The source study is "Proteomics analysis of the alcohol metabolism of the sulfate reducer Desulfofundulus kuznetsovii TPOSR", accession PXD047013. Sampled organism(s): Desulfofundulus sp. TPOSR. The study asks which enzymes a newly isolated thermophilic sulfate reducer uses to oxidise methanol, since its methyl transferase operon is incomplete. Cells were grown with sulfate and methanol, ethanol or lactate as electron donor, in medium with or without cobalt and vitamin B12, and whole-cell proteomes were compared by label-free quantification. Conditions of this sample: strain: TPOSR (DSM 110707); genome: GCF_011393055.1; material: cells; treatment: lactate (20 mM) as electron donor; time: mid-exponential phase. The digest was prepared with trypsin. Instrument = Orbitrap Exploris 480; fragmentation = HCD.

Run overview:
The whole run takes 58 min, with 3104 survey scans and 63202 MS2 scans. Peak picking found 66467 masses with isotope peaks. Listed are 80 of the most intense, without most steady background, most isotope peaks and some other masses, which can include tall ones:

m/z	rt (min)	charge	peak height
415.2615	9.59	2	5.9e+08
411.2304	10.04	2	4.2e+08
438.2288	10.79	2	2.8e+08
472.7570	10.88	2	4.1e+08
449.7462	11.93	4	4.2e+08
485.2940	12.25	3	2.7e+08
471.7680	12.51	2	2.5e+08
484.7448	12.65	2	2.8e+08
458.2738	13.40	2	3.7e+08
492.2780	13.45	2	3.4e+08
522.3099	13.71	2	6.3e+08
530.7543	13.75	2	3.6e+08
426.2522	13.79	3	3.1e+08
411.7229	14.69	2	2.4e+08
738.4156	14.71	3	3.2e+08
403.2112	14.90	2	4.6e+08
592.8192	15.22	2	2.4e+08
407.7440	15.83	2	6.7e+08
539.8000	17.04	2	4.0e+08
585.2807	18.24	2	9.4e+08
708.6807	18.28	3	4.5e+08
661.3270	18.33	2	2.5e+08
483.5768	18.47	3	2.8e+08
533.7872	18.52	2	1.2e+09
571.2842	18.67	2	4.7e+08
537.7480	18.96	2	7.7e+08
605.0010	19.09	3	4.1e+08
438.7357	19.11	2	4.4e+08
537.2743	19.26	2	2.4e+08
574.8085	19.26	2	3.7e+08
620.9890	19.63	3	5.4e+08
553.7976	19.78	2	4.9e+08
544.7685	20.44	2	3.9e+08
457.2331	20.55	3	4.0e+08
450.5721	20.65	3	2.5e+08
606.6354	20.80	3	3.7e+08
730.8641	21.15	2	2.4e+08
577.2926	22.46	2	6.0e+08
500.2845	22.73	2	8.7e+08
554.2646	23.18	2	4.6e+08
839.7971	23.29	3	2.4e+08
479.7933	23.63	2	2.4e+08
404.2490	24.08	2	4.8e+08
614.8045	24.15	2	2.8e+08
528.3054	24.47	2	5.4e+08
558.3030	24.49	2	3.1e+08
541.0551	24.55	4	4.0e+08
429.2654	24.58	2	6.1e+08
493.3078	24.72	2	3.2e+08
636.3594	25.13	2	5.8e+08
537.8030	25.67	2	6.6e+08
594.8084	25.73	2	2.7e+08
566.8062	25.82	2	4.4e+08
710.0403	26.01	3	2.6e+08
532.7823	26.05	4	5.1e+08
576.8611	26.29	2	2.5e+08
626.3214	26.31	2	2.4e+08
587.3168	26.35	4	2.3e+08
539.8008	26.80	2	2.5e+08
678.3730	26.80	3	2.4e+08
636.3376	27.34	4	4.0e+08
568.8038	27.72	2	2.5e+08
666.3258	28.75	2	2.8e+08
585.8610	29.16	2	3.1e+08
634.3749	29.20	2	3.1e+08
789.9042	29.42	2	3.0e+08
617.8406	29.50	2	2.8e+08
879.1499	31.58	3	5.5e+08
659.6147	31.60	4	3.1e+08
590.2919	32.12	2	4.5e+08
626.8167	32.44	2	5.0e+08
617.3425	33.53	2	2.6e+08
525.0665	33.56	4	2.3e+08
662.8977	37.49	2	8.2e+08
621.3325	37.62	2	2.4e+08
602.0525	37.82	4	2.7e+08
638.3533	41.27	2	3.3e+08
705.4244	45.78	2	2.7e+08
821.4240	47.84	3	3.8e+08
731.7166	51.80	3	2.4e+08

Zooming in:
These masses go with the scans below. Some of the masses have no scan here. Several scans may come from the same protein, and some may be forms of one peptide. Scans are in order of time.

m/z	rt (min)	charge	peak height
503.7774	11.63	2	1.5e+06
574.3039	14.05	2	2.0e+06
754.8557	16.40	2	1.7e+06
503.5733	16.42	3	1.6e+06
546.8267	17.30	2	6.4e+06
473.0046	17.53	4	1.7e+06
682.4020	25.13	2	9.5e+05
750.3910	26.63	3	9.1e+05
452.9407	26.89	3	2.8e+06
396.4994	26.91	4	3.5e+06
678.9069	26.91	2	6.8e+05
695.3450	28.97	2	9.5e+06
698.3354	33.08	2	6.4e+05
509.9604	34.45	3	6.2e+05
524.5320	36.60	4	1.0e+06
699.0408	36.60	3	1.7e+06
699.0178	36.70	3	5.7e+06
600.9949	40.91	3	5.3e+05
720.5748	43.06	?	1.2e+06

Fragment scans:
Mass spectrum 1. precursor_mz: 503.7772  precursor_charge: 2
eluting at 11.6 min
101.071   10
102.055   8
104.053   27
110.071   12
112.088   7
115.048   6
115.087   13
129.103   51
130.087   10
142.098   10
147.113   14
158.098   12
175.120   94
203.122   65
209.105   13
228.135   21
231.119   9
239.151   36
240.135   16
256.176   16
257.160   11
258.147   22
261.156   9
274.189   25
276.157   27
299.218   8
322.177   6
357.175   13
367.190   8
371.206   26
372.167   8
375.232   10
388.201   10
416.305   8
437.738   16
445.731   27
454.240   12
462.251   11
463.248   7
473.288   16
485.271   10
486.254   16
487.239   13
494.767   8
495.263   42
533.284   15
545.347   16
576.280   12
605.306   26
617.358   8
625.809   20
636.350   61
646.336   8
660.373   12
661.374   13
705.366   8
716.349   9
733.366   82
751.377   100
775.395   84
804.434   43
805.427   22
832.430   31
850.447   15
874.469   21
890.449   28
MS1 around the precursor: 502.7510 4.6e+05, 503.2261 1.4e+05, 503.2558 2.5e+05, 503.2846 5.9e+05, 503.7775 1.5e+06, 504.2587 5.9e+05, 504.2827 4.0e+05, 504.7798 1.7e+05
ID: VRDYAQVR
Posterior probability: 99%
Lower-ranked matches: nothing close
Fragment ions: 101.071 immonium Q, 112.088 immonium R-NH3, 175.120 y1, 228.135 internal QV, 239.151 b2-NH3, 256.176 b2, 257.160 y2-NH3, 274.189 y2, 367.190 b6²⁺, 371.206 b3, 445.731 y7-NH3²⁺, 454.240 y7²⁺, 473.288 y4, 494.767 precursor-H2O²⁺, 495.263 precursor-NH3²⁺, 605.306 b5, 636.350 y5, 705.366 a6, 733.366 b6, 751.377 y6, 804.434 a7, 832.430 b7, 890.449 y7-NH3

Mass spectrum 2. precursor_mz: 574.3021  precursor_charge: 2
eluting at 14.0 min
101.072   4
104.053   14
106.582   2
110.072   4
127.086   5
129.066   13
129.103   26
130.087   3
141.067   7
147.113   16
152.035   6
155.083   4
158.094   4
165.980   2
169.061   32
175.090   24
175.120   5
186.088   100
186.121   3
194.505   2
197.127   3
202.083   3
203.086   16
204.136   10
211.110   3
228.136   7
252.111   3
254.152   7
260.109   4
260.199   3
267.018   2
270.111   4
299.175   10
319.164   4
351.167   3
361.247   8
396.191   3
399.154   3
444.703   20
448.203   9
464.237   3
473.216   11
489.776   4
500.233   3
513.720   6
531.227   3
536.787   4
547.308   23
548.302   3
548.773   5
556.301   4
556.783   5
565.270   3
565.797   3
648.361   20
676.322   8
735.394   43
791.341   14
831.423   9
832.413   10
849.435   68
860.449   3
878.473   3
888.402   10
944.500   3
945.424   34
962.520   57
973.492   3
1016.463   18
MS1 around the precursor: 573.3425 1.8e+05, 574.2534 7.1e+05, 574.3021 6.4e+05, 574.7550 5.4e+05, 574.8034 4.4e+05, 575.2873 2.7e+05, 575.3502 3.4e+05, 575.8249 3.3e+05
ID: GQLNSTGETLK
Posterior probability: 99%
Lower-ranked matches: nothing close
Fragment ions: 101.072 immonium Q, 129.103 y1-H2O, 130.087 y1-NH3, 147.113 y1, 158.094 a2, 169.061 b2-NH3, 186.088 b2, 202.083 internal NS, 228.136 internal LN, 260.199 y2, 299.175 b3, 361.247 y3, 396.191 b4-NH3, 536.787 y10-H2O²⁺, 547.308 y5, 565.797 precursor-NH3²⁺, 648.361 y6, 735.394 y7, 831.423 y8-H2O, 832.413 y8-NH3, 849.435 y8, 888.402 b9, 944.500 y9-H2O, 962.520 y9

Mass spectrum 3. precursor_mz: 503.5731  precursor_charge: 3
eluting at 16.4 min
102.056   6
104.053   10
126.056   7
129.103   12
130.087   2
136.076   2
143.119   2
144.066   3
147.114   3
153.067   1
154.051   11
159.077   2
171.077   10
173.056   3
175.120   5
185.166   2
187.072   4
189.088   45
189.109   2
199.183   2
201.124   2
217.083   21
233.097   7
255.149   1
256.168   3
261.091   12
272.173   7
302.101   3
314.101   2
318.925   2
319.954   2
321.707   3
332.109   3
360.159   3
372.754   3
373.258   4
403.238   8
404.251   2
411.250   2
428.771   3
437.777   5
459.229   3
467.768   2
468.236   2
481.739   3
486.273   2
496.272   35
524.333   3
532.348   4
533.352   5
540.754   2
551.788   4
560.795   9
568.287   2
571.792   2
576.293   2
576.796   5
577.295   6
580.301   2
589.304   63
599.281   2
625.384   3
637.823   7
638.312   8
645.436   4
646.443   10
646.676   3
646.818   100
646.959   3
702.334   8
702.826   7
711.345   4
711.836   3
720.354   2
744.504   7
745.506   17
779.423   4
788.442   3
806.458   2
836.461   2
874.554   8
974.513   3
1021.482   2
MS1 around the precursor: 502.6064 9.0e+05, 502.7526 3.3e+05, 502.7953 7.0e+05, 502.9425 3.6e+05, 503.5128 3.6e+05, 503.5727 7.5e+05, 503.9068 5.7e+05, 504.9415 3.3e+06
ID: SEDGEGEYTLRPR
Posterior probability: 99%
Lower-ranked matches: nothing close
Fragment ions: 102.056 immonium E, 136.076 immonium Y, 159.077 internal GE-CO, 173.056 internal DG, 175.120 y1, 187.072 internal GE, 189.088 a2, 217.083 b2, 255.149 y2-NH3, 272.173 y2, 302.101 internal EDG, 314.101 b3-H2O, 321.707 y5²⁺, 332.109 b3, 403.238 y6²⁺, 411.250 y3-NH3, 496.272 y8²⁺, 524.333 y4-NH3, 551.788 y9-H2O²⁺, 560.795 y9²⁺, 580.301 y10-H2O²⁺, 589.304 y10²⁺, 625.384 y5-NH3, 646.818 y11²⁺, 702.334 y12-H2O²⁺, 702.826 y12-NH3²⁺, 711.345 y12²⁺, 788.442 y6-NH3, 974.513 y8-NH3
Probable co-eluting peptide: MEVLKVSAK, 2+, precursor 502.80. Ions: 147.114 y1, 261.091 b2, 360.159 b3, 404.251 y4, 532.348 y5, 645.436 y6, 744.504 y7

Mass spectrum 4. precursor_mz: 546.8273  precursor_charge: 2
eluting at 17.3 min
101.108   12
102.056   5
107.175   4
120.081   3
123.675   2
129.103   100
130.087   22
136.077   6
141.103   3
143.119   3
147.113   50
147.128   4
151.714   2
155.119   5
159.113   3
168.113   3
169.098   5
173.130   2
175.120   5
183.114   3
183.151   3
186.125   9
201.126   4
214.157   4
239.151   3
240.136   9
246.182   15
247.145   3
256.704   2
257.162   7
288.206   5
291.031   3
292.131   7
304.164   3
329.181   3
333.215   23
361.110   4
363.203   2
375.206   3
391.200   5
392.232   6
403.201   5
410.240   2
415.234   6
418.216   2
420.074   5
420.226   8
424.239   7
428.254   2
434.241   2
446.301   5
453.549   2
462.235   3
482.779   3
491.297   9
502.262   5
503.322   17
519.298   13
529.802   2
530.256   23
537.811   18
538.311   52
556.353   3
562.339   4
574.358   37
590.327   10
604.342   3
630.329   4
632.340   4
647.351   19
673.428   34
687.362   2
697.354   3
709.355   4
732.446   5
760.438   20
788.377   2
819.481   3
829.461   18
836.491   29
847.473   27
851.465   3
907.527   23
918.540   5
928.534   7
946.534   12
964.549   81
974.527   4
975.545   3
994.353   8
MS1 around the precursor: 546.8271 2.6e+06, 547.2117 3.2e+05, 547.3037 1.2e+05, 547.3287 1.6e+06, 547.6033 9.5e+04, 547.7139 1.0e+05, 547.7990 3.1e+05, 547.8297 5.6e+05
ID: KGAYVAGISVK
Posterior probability: 99%
Lower-ranked matches: nothing close
Fragment ions: 101.108 a1, 129.103 y1-H2O, 130.087 y1-NH3, 136.077 immonium Y, 147.113 y1, 168.113 b2-H2O, 169.098 b2-NH3, 173.130 internal IS-CO, 183.114 internal IS-H2O, 186.125 b2, 201.126 internal IS, 239.151 b3-H2O, 240.136 b3-NH3, 246.182 y2, 257.162 b3, 292.131 internal GAY, 329.181 internal AGIS, 333.215 y3, 391.200 internal GAYV, 392.232 a4, 403.201 b4-NH3, 410.240 y8-NH3²⁺, 415.234 b9-H2O²⁺, 420.226 b4, 424.239 b9²⁺, 446.301 y4, 482.779 y10²⁺, 491.297 a5, 503.322 y5, 519.298 b5, 538.311 precursor-NH3²⁺, 556.353 y6-H2O, 562.339 a6, 574.358 y6, 590.327 b6, 630.329 b7-NH3, 647.351 b7, 673.428 y7, 732.446 a8, 760.438 b8, 819.481 a9, 829.461 b9-H2O, 836.491 y8, 847.473 b9, 907.527 y9, 918.540 a10, 928.534 b10-H2O, 946.534 b10, 964.549 y10

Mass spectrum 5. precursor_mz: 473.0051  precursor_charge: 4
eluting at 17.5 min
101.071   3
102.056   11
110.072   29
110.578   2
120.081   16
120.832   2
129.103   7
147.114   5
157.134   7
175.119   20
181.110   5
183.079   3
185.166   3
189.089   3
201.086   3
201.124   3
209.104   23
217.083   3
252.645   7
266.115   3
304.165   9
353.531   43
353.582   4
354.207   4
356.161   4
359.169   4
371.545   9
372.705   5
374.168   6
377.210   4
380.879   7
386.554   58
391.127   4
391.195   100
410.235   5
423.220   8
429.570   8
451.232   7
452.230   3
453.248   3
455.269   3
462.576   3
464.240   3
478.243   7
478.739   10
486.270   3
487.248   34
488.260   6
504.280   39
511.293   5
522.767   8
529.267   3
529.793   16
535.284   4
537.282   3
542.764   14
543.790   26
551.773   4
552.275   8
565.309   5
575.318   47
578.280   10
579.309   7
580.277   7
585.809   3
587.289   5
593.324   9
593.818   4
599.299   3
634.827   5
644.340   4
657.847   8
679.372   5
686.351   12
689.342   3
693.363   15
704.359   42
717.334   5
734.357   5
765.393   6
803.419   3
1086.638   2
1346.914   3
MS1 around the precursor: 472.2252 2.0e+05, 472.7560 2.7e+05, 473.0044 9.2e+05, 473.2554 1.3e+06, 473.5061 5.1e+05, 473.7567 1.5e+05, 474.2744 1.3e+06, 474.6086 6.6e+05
ID: HALEEHKQIVEAISER
Posterior probability: 99%
Lower-ranked matches: nothing close
Fragment ions: 101.071 immonium Q, 102.056 immonium E, 110.072 immonium H, 175.119 y1, 181.110 a2, 189.089 internal SE-CO, 201.086 internal EA, 201.124 internal IS, 209.104 b2, 217.083 internal SE, 252.645 y4²⁺, 304.165 y2, 359.169 b6²⁺, 374.168 y3-NH3, 391.195 y3, 423.220 b7²⁺, 451.232 b4, 462.576 b12³⁺, 478.243 b8-H2O²⁺, 478.739 b8-NH3²⁺, 486.270 y4-H2O, 487.248 b8²⁺, 504.280 y4, 543.790 b9²⁺, 575.318 y5, 580.277 b5, 593.324 b10²⁺, 657.847 b11²⁺, 686.351 y6-H2O, 689.342 a6, 693.363 b12²⁺, 704.359 y6, 717.334 b6

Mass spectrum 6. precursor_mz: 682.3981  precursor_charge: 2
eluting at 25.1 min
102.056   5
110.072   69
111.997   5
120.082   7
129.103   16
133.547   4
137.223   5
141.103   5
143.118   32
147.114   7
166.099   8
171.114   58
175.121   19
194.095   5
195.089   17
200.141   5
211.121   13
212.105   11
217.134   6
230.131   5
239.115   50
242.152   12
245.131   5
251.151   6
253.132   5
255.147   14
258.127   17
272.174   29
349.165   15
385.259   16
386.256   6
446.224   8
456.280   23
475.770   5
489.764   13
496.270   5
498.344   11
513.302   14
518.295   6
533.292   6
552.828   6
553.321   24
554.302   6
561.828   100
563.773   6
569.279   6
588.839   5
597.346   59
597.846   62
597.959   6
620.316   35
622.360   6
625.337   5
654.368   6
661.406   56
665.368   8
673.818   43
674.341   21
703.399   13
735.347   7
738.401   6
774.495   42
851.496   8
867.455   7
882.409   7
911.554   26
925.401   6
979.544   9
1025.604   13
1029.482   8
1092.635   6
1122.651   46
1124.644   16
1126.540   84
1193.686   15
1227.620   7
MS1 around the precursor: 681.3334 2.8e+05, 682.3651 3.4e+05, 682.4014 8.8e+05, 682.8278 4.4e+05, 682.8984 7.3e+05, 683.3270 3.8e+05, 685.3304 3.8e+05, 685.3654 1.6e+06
ID: AVAPNHLYIIPR
Posterior probability: 99%
Lower-ranked matches: nothing close
Fragment ions: 110.072 immonium H, 143.118 a2, 171.114 b2, 175.121 y1, 212.105 internal PN, 242.152 b3, 251.151 internal HL, 255.147 y2-NH3, 272.174 y2, 349.165 internal PNH, 385.259 y3, 456.280 y7²⁺, 498.344 y4, 513.302 y8²⁺, 553.321 y9-NH3²⁺, 561.828 y9²⁺, 588.839 y10-NH3²⁺, 597.346 y10²⁺, 597.846 y10²⁺ isotope, 661.406 y5, 703.399 b7, 738.401 internal PNHLYI, 774.495 y6, 911.554 y7, 979.544 b9, 1025.604 y8, 1092.635 b10, 1122.651 y9, 1193.686 y10

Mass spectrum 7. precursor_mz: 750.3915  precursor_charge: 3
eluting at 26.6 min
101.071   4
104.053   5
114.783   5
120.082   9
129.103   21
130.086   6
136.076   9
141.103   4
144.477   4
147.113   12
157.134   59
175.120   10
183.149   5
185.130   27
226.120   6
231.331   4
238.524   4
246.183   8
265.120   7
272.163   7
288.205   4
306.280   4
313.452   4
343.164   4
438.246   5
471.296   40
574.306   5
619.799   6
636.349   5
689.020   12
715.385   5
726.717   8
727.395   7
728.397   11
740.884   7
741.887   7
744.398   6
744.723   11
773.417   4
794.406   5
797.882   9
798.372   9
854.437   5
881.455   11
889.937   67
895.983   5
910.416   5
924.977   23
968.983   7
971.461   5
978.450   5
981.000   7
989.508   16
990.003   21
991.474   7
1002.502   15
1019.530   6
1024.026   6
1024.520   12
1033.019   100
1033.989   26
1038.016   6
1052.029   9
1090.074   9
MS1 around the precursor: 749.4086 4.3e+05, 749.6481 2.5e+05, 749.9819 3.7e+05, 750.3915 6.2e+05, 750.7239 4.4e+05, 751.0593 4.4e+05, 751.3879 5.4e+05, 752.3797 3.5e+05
ID: ALSESSELRELYERDPQVK
Posterior probability: 99%
Lower-ranked matches: nothing close
Fragment ions: 101.071 immonium Q, 129.103 y1-H2O, 130.086 y1-NH3, 136.076 immonium Y, 147.113 y1, 157.134 a2, 185.130 b2, 226.120 internal PQ, 246.183 y2, 272.163 b3, 471.296 y4, 574.306 y9²⁺, 689.020 y17³⁺, 744.398 precursor-H2O³⁺, 744.723 precursor-NH3³⁺, 773.417 y12²⁺, 854.437 y7-NH3, 881.455 y14²⁺, 889.937 b15²⁺, 924.977 y15²⁺, 981.000 y16-NH3²⁺, 989.508 y16²⁺, 990.003 y16²⁺ isotope, 1002.502 b17²⁺, 1024.026 y17-H2O²⁺, 1024.520 y17-NH3²⁺, 1033.019 y17²⁺, 1052.029 b18²⁺

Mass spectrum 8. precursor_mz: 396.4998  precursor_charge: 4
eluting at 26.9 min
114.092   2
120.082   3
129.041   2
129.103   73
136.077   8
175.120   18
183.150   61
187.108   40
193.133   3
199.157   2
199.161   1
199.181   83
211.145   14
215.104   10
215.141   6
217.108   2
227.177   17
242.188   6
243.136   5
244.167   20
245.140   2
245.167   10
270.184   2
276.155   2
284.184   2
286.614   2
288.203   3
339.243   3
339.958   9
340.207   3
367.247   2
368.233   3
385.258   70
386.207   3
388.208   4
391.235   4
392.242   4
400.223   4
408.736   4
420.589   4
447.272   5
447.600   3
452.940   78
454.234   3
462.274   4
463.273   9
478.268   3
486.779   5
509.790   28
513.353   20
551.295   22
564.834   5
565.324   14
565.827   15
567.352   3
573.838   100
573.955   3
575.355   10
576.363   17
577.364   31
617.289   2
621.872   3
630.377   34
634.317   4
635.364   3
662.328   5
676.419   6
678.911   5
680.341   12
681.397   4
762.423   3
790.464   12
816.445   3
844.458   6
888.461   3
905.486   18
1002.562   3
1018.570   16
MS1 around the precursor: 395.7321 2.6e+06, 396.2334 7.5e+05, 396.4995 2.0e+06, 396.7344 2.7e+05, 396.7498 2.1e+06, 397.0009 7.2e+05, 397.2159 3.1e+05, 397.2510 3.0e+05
ID: LIPIKLDNYKPLR
Posterior probability: 99%
Lower-ranked matches: nothing close
Fragment ions: 136.077 immonium Y, 175.120 y1, 183.150 internal IP-CO, 193.133 y3²⁺, 199.181 a2, 211.145 internal IP, 227.177 b2, 242.188 internal IK, 288.203 y2, 339.243 internal PIK, 339.958 y11⁴⁺, 340.207 y11⁴⁺ isotope, 367.247 y3-H2O, 368.233 y3-NH3, 385.258 y3, 392.242 precursor-NH3⁴⁺, 420.589 y10³⁺, 452.940 y11³⁺, 509.790 y8²⁺, 513.353 y4, 564.834 y9-H2O²⁺, 565.324 y9-NH3²⁺, 565.827 y9-NH3²⁺ isotope, 567.352 internal PIKLD, 573.838 y9²⁺, 621.872 y10-NH3²⁺, 630.377 y10²⁺, 676.419 y5, 678.911 y11²⁺, 681.397 internal PIKLDN, 790.464 y6, 888.461 y7-NH3, 905.486 y7, 1018.570 y8

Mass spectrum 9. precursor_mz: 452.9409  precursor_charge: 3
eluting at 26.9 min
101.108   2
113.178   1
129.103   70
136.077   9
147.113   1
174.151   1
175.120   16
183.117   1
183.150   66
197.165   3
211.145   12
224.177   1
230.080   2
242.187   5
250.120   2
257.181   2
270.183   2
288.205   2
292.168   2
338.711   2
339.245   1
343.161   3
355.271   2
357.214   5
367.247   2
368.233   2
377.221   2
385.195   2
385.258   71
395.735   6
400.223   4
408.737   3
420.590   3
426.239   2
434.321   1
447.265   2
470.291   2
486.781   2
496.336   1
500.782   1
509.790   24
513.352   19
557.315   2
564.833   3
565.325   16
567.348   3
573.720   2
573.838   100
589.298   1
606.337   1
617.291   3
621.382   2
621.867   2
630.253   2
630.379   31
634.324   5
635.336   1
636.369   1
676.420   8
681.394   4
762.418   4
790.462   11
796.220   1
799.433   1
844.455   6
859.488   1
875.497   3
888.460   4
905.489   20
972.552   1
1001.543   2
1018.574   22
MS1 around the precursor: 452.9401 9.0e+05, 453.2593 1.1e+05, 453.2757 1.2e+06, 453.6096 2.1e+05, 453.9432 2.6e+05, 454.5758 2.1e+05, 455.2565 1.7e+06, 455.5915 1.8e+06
Compared with scan 8, the neutral mass is about 226.17 Da lighter. The two peak together, so the shorter may have broken off the longer in the ion source. Recurring here: that scan's y5, y6, y7, y8, y8²⁺, y9²⁺, y10²⁺ and y10³⁺.
ID: PIKLDNYKPLR
Posterior probability: 99%
Lower-ranked matches: nothing close
Fragment ions: 101.108 immonium K, 136.077 immonium Y, 175.120 y1, 183.150 a2, 211.145 b2, 230.080 internal DN, 242.187 internal IK, 257.181 y4²⁺, 288.205 y2, 292.168 internal YK, 338.711 y5²⁺, 339.245 b3, 343.161 internal LDN, 355.271 internal IKL, 357.214 internal KLD, 367.247 y3-H2O, 368.233 y3-NH3, 385.258 y3, 395.735 y6²⁺, 420.590 y10³⁺, 447.265 precursor-NH3³⁺, 486.781 b8²⁺, 500.782 y8-H2O²⁺, 509.790 y8²⁺, 513.352 y4, 564.833 y9-H2O²⁺, 565.325 y9-NH3²⁺, 567.348 b5, 573.838 y9²⁺, 621.867 y10-NH3²⁺, 630.379 y10²⁺, 676.420 y5, 681.394 b6, 790.462 y6, 844.455 b7, 888.460 y7-NH3, 905.489 y7, 972.552 b8, 1001.543 y8-NH3, 1018.574 y8

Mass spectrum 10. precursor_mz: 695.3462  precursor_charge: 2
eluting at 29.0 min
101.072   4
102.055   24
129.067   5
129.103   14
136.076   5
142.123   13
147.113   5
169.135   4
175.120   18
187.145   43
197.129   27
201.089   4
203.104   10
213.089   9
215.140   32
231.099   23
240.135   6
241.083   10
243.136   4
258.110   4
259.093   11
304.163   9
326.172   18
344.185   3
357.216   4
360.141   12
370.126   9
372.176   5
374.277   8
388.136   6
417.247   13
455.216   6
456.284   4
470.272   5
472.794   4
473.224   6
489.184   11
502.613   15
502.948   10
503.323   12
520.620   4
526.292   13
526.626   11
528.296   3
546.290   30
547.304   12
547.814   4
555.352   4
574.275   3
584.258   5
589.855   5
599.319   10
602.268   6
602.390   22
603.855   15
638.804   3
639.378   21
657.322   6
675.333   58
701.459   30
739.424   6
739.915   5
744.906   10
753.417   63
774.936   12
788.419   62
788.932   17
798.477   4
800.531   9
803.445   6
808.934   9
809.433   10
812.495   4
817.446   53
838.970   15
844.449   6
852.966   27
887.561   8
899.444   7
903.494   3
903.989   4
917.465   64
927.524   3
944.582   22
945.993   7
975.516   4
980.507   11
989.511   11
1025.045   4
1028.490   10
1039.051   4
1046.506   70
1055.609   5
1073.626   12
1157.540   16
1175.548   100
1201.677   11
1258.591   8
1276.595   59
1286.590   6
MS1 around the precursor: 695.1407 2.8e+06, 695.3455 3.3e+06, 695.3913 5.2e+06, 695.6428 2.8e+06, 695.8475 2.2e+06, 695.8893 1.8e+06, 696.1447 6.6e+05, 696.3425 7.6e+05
ID: ITEEELEELER
Posterior probability: 99%
Lower-ranked matches: nothing close
Fragment ions: 102.055 immonium E, 175.120 y1, 187.145 a2, 197.129 b2-H2O, 203.104 internal TE-CO, 213.089 internal TE-H2O, 215.140 b2, 231.099 internal TE, 241.083 internal EE-H2O, 243.136 internal EL, 259.093 internal EE, 304.163 y2, 326.172 b3-H2O, 344.185 b3, 360.141 internal TEE, 370.126 internal EEE-H2O, 372.176 internal EEL, 388.136 internal EEE, 417.247 y3, 455.216 b4-H2O, 473.224 b4, 489.184 internal TEEE, 546.290 y4, 574.275 a5, 584.258 b5-H2O, 602.268 b5, 638.804 y10²⁺, 657.322 y5-H2O, 675.333 y5, 788.419 y6, 899.444 y7-H2O, 917.465 y7, 1028.490 y8-H2O, 1046.506 y8, 1157.540 y9-H2O, 1175.548 y9, 1258.591 y10-H2O, 1276.595 y10
Probable co-eluting peptide: RALEEPLRQIANNAGAEGSVVVEKVK, 4+, precursor 695.14. Ions: 147.113 y1, 374.277 y3, 470.272 b4, 503.323 y4, 599.319 b5, 602.390 y5, 701.459 y6, 800.531 y7, 887.561 y8, 944.582 y9, 1073.626 y10, 1201.677 y12

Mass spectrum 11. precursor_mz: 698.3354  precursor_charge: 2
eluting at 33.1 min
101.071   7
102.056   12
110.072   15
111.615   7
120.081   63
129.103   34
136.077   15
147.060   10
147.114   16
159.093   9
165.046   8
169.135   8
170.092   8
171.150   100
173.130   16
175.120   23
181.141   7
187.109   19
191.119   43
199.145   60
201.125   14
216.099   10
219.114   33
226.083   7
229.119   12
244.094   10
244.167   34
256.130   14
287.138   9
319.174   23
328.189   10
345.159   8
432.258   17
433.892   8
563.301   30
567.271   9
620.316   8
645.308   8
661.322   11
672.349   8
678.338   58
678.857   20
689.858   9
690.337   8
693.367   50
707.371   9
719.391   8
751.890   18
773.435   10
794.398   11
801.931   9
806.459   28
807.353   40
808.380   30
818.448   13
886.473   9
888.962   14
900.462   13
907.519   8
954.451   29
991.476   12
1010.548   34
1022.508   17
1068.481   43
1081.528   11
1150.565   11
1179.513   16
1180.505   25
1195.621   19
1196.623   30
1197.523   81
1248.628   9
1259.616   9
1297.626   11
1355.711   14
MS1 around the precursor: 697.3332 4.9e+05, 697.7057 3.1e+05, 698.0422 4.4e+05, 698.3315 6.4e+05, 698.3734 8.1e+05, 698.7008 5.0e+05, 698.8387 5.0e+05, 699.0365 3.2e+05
ID: VVENFEDMLGSR
Posterior probability: 99%
Lower-ranked matches: nothing close
Fragment ions: 102.056 immonium E, 120.081 immonium F, 171.150 a2, 175.120 y1, 199.145 b2, 319.174 y3, 328.189 b3, 432.258 y4, 563.301 y5, 1068.481 y9, 1179.513 y10-H2O, 1180.505 y10-NH3, 1197.523 y10

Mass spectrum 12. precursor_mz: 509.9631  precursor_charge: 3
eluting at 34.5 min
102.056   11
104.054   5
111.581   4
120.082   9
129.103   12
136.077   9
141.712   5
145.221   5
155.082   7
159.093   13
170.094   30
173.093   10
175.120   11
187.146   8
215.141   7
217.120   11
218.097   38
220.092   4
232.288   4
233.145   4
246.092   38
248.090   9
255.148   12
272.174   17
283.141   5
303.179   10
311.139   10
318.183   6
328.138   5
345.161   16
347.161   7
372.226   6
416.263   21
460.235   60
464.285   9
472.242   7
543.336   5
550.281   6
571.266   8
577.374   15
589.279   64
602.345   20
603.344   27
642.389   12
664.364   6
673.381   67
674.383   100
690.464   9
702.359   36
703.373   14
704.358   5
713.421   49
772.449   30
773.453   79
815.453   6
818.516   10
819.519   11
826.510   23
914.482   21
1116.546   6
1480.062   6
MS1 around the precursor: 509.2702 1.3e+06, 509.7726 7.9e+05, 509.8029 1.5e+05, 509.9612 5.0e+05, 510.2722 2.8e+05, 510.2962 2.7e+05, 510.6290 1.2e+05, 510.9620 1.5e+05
ID: KLIDTAALLEGMPR
Posterior probability: 90%
Lower-ranked matches: nothing close
Fragment ions: 102.056 immonium E, 104.054 immonium M, 175.120 y1, 255.148 y2-NH3, 272.174 y2, 460.235 y4, 571.266 y5-H2O, 589.279 y5, 642.389 b6, 702.359 y6, 713.421 b7, 815.453 y7, 826.510 b8
Probable co-eluting peptide: NMVAWLAGR, 2+, precursor 509.27. Ions: 246.092 b2, 303.179 y3, 345.161 b3, 416.263 y4, 602.345 y5, 673.381 y6, 772.449 y7

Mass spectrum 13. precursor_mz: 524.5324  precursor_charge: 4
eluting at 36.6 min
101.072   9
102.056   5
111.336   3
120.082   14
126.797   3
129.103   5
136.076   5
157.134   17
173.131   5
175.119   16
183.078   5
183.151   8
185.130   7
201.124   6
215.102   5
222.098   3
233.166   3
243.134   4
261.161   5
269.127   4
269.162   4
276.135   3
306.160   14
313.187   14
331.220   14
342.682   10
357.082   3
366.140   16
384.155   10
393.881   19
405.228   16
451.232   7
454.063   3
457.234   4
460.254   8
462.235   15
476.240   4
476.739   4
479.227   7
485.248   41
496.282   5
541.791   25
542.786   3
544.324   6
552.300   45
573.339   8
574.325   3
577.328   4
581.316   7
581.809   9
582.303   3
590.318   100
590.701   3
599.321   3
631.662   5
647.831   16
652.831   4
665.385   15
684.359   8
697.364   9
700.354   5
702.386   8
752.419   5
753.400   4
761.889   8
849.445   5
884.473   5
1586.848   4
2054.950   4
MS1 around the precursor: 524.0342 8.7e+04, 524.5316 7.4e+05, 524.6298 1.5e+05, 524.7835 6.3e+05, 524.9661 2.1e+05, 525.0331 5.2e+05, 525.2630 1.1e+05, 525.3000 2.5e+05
ID: ALQFLEVDPLGLDHTDRR
Posterior probability: 99%
Lower-ranked matches: nothing close
Fragment ions: 101.072 immonium Q, 102.056 immonium E, 120.082 immonium F, 157.134 a2, 175.119 y1, 185.130 b2, 215.102 internal VD, 233.166 internal FL-CO, 243.134 internal LE, 261.161 internal FL, 276.135 internal QF, 313.187 b3, 331.220 y2, 342.682 y5²⁺, 393.881 y10³⁺, 457.234 internal LEVD, 460.254 b4, 476.240 y8-H2O²⁺, 476.739 y8-NH3²⁺, 485.248 y8²⁺, 496.282 internal PLGLD, 541.791 y9²⁺, 573.339 b5, 581.316 y10-H2O²⁺, 581.809 y10-NH3²⁺, 590.318 y10²⁺, 647.831 y11²⁺, 684.359 y5, 697.364 y12²⁺, 702.386 b6, 761.889 y13²⁺

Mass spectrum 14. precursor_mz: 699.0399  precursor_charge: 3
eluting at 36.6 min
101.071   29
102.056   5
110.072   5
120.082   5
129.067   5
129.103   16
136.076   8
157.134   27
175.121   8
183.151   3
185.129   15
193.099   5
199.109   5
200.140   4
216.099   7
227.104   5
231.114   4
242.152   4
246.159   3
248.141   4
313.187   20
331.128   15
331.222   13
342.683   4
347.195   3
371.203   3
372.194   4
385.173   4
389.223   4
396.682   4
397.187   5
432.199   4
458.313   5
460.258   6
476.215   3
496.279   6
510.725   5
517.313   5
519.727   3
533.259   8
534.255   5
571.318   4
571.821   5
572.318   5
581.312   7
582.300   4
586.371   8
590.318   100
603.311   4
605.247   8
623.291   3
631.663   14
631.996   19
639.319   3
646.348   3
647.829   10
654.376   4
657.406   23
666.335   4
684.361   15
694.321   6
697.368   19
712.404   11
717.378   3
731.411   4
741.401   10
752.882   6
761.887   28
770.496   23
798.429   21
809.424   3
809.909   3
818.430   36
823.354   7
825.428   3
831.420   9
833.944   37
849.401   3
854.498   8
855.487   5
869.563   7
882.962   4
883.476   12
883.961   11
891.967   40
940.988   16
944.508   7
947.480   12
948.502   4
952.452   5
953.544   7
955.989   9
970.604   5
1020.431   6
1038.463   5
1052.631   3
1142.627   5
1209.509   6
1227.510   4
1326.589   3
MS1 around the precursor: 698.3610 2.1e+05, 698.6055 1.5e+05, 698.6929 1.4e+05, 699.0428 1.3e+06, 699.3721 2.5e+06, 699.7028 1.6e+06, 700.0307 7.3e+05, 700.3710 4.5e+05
Same neutral mass as scan 13, in a different charge state and at about the same time. Recurring here: scan 13's y1, y2, y5, y5²⁺, y10²⁺, y11²⁺, y12²⁺ and y13²⁺.
ID: ALQFLEVDPLGLDHTDRR
Posterior probability: 99%
Lower-ranked matches: nothing close
Fragment ions: 101.071 immonium Q, 102.056 immonium E, 110.072 immonium H, 120.082 immonium F, 157.134 a2, 175.121 y1, 185.129 b2, 242.152 internal LQ, 313.187 b3, 331.222 y2, 342.683 y5²⁺, 389.223 internal LQF, 460.258 b4, 496.279 internal PLGLD, 581.312 y10-H2O²⁺, 590.318 y10²⁺, 639.319 y11-NH3²⁺, 647.829 y11²⁺, 666.335 y5-H2O, 684.361 y5, 697.368 y12²⁺, 752.882 y13-H2O²⁺, 761.887 y13²⁺, 809.424 y14-H2O²⁺, 809.909 y14-NH3²⁺, 818.430 y14²⁺, 825.428 b15²⁺, 882.962 y15-H2O²⁺, 891.967 y15²⁺, 947.480 y16-NH3²⁺, 952.452 y8-NH3, 955.989 y16²⁺
Probable co-eluting peptide: EHIENAEQSLLNALGEAKE, 3+, precursor 699.02. Ions: 347.195 y3, 533.259 y5, 646.348 y6, 694.321 b6, 717.378 y7, 831.420 y8, 944.508 y9

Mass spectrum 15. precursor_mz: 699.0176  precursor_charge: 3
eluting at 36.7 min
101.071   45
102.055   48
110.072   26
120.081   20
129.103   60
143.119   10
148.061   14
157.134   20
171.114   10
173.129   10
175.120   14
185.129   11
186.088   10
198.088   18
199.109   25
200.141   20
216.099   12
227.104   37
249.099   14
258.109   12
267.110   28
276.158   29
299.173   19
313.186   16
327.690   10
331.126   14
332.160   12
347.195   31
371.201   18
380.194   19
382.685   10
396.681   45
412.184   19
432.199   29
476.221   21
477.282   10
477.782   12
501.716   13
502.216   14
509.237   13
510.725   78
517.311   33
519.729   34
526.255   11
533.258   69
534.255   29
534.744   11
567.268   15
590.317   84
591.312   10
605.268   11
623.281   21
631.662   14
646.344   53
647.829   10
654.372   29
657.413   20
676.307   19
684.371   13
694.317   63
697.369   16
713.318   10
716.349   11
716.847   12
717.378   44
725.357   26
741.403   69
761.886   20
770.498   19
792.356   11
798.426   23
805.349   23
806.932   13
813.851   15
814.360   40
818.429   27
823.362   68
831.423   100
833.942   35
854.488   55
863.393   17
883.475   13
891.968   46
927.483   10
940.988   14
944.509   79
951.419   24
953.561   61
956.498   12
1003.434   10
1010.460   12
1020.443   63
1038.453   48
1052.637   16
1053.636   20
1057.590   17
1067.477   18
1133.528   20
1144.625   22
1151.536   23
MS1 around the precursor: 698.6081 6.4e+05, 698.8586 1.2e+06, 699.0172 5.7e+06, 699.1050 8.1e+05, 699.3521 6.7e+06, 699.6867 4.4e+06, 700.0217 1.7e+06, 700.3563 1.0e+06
ID: EHIENAEQSLLNALGEAKE
Posterior probability: 99%
Lower-ranked matches: nothing close
Fragment ions: 101.071 immonium Q, 102.055 a1, 110.072 immonium H, 143.119 internal LG-CO, 148.061 y1, 157.134 internal AL-CO, 171.114 internal LG, 185.129 internal AL, 186.088 internal NA, 198.088 internal QS-H2O, 200.141 internal AK, 216.099 internal QS, 249.099 b2-H2O, 258.109 internal EQ, 267.110 b2, 276.158 y2, 299.173 internal LNA, 347.195 y3, 380.194 b3, 412.184 b7²⁺, 509.237 b4, 510.725 b9-H2O²⁺, 519.729 b9²⁺, 533.258 y5, 567.268 b10-H2O²⁺, 605.268 b5-H2O, 623.281 b5, 646.344 y6, 676.307 b6-H2O, 694.317 b6, 716.349 b13-H2O²⁺, 716.847 b13-NH3²⁺, 717.378 y7, 725.357 b13²⁺, 805.349 b7-H2O, 823.362 b7, 831.423 y8, 927.483 y9-NH3, 944.509 y9, 951.419 b8, 1010.460 a9, 1020.443 b9-H2O, 1038.453 b9, 1057.590 y10, 1133.528 b10-H2O, 1144.625 y11, 1151.536 b10

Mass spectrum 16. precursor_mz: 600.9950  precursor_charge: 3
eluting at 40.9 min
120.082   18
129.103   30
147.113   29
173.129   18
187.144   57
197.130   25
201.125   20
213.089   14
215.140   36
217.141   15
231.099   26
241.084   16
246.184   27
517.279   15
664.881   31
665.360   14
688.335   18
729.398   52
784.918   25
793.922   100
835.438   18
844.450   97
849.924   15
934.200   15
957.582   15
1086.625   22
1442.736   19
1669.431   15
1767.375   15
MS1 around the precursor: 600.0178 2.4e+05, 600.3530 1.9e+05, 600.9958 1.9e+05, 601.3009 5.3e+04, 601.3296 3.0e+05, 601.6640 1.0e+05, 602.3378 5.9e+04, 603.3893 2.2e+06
Relative to scan 10, the neutral mass is about 411.29 Da heavier. Shared peaks include that scan's b2. Shifted by that mass, divided by the ion's charge: scan 10's y4 to 957.582 (y8 here), y5 to 1086.625 (y9 here), y10²⁺ to 844.450 (y14²⁺ here).
ID: ITEEELEELERALVK
Posterior probability: 99%
Lower-ranked matches: nothing close
Fragment ions: 129.103 y1-H2O, 147.113 y1, 187.144 a2, 197.130 b2-H2O, 213.089 internal TE-H2O, 215.140 b2, 231.099 internal TE, 246.184 y2, 664.881 y11²⁺, 729.398 y12²⁺, 784.918 y13-H2O²⁺, 793.922 y13²⁺, 835.438 y14-H2O²⁺, 844.450 y14²⁺, 957.582 y8, 1086.625 y9, 1442.736 b12

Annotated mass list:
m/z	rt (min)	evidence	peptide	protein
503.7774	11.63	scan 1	VRDYAQVR	ruvB
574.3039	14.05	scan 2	GQLNSTGETLK	DNA polymerase III subunit alpha (A0A1M6K7D6)
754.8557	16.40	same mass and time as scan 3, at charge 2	SEDGEGEYTLRPR	ruvB
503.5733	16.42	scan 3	SEDGEGEYTLRPR	ruvB
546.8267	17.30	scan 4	KGAYVAGISVK	DNA-binding transcriptional regulator, GntR family (A0A1M6CUF7)
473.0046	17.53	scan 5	HALEEHKQIVEAISER	DNA-binding transcriptional regulator, GntR family (A0A1M6CUF7)
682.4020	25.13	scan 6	AVAPNHLYIIPR	Uncharacterized protein (A0A1M6I0Q8)
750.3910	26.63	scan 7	ALSESSELRELYERDPQVK	DNA polymerase III subunit alpha (A0A1M6K7D6)
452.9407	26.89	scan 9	PIKLDNYKPLR	DNA-binding transcriptional regulator, GntR family (A0A1M6CUF7)
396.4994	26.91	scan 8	LIPIKLDNYKPLR	DNA-binding transcriptional regulator, GntR family (A0A1M6CUF7)
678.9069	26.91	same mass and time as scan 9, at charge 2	PIKLDNYKPLR	DNA-binding transcriptional regulator, GntR family (A0A1M6CUF7)
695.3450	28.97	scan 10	ITEEELEELER	DNA-binding transcriptional regulator, GntR family (A0A1M6CUF7)
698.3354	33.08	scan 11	VVENFEDMLGSR	Acetoacetyl-CoA synthetase (A0A1M6CVI3)
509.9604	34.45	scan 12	KLIDTAALLEGMPR	DNA polymerase III subunit alpha (A0A1M6K7D6)
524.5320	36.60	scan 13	ALQFLEVDPLGLDHTDRR	ruvB
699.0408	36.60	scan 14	ALQFLEVDPLGLDHTDRR	ruvB
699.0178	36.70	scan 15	EHIENAEQSLLNALGEAKE	DNA-binding transcriptional regulator, GntR family (A0A1M6CUF7)
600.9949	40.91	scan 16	ITEEELEELERALVK	DNA-binding transcriptional regulator, GntR family (A0A1M6CUF7)
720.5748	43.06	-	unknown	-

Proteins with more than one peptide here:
- Scans 1, 3, 13 and 14: 3 peptides of Holliday junction branch migration complex subunit RuvB (ruvB, A0A1M6H730, Desulfofundulus thermosubterraneus). These scans cover residues 12-24, 228-235 and 248-265 of its 340 residues.
- Scans 2, 7 and 12: 3 peptides of DNA polymerase III subunit alpha (SAMN02745219_02804, A0A1M6K7D6, Desulfofundulus thermosubterraneus). These scans cover residues 468-500 and 1031-1041 of its 1132 residues.
- Scans 4, 5, 8, 9, 10, 15 and 16: 7 peptides of DNA-binding transcriptional regulator, GntR family (SAMN02745219_00758, A0A1M6CUF7, Desulfofundulus thermosubterraneus). These scans cover residues 6-18, 75-85, 109-123, 182-197 and 208-226 of its 226 residues.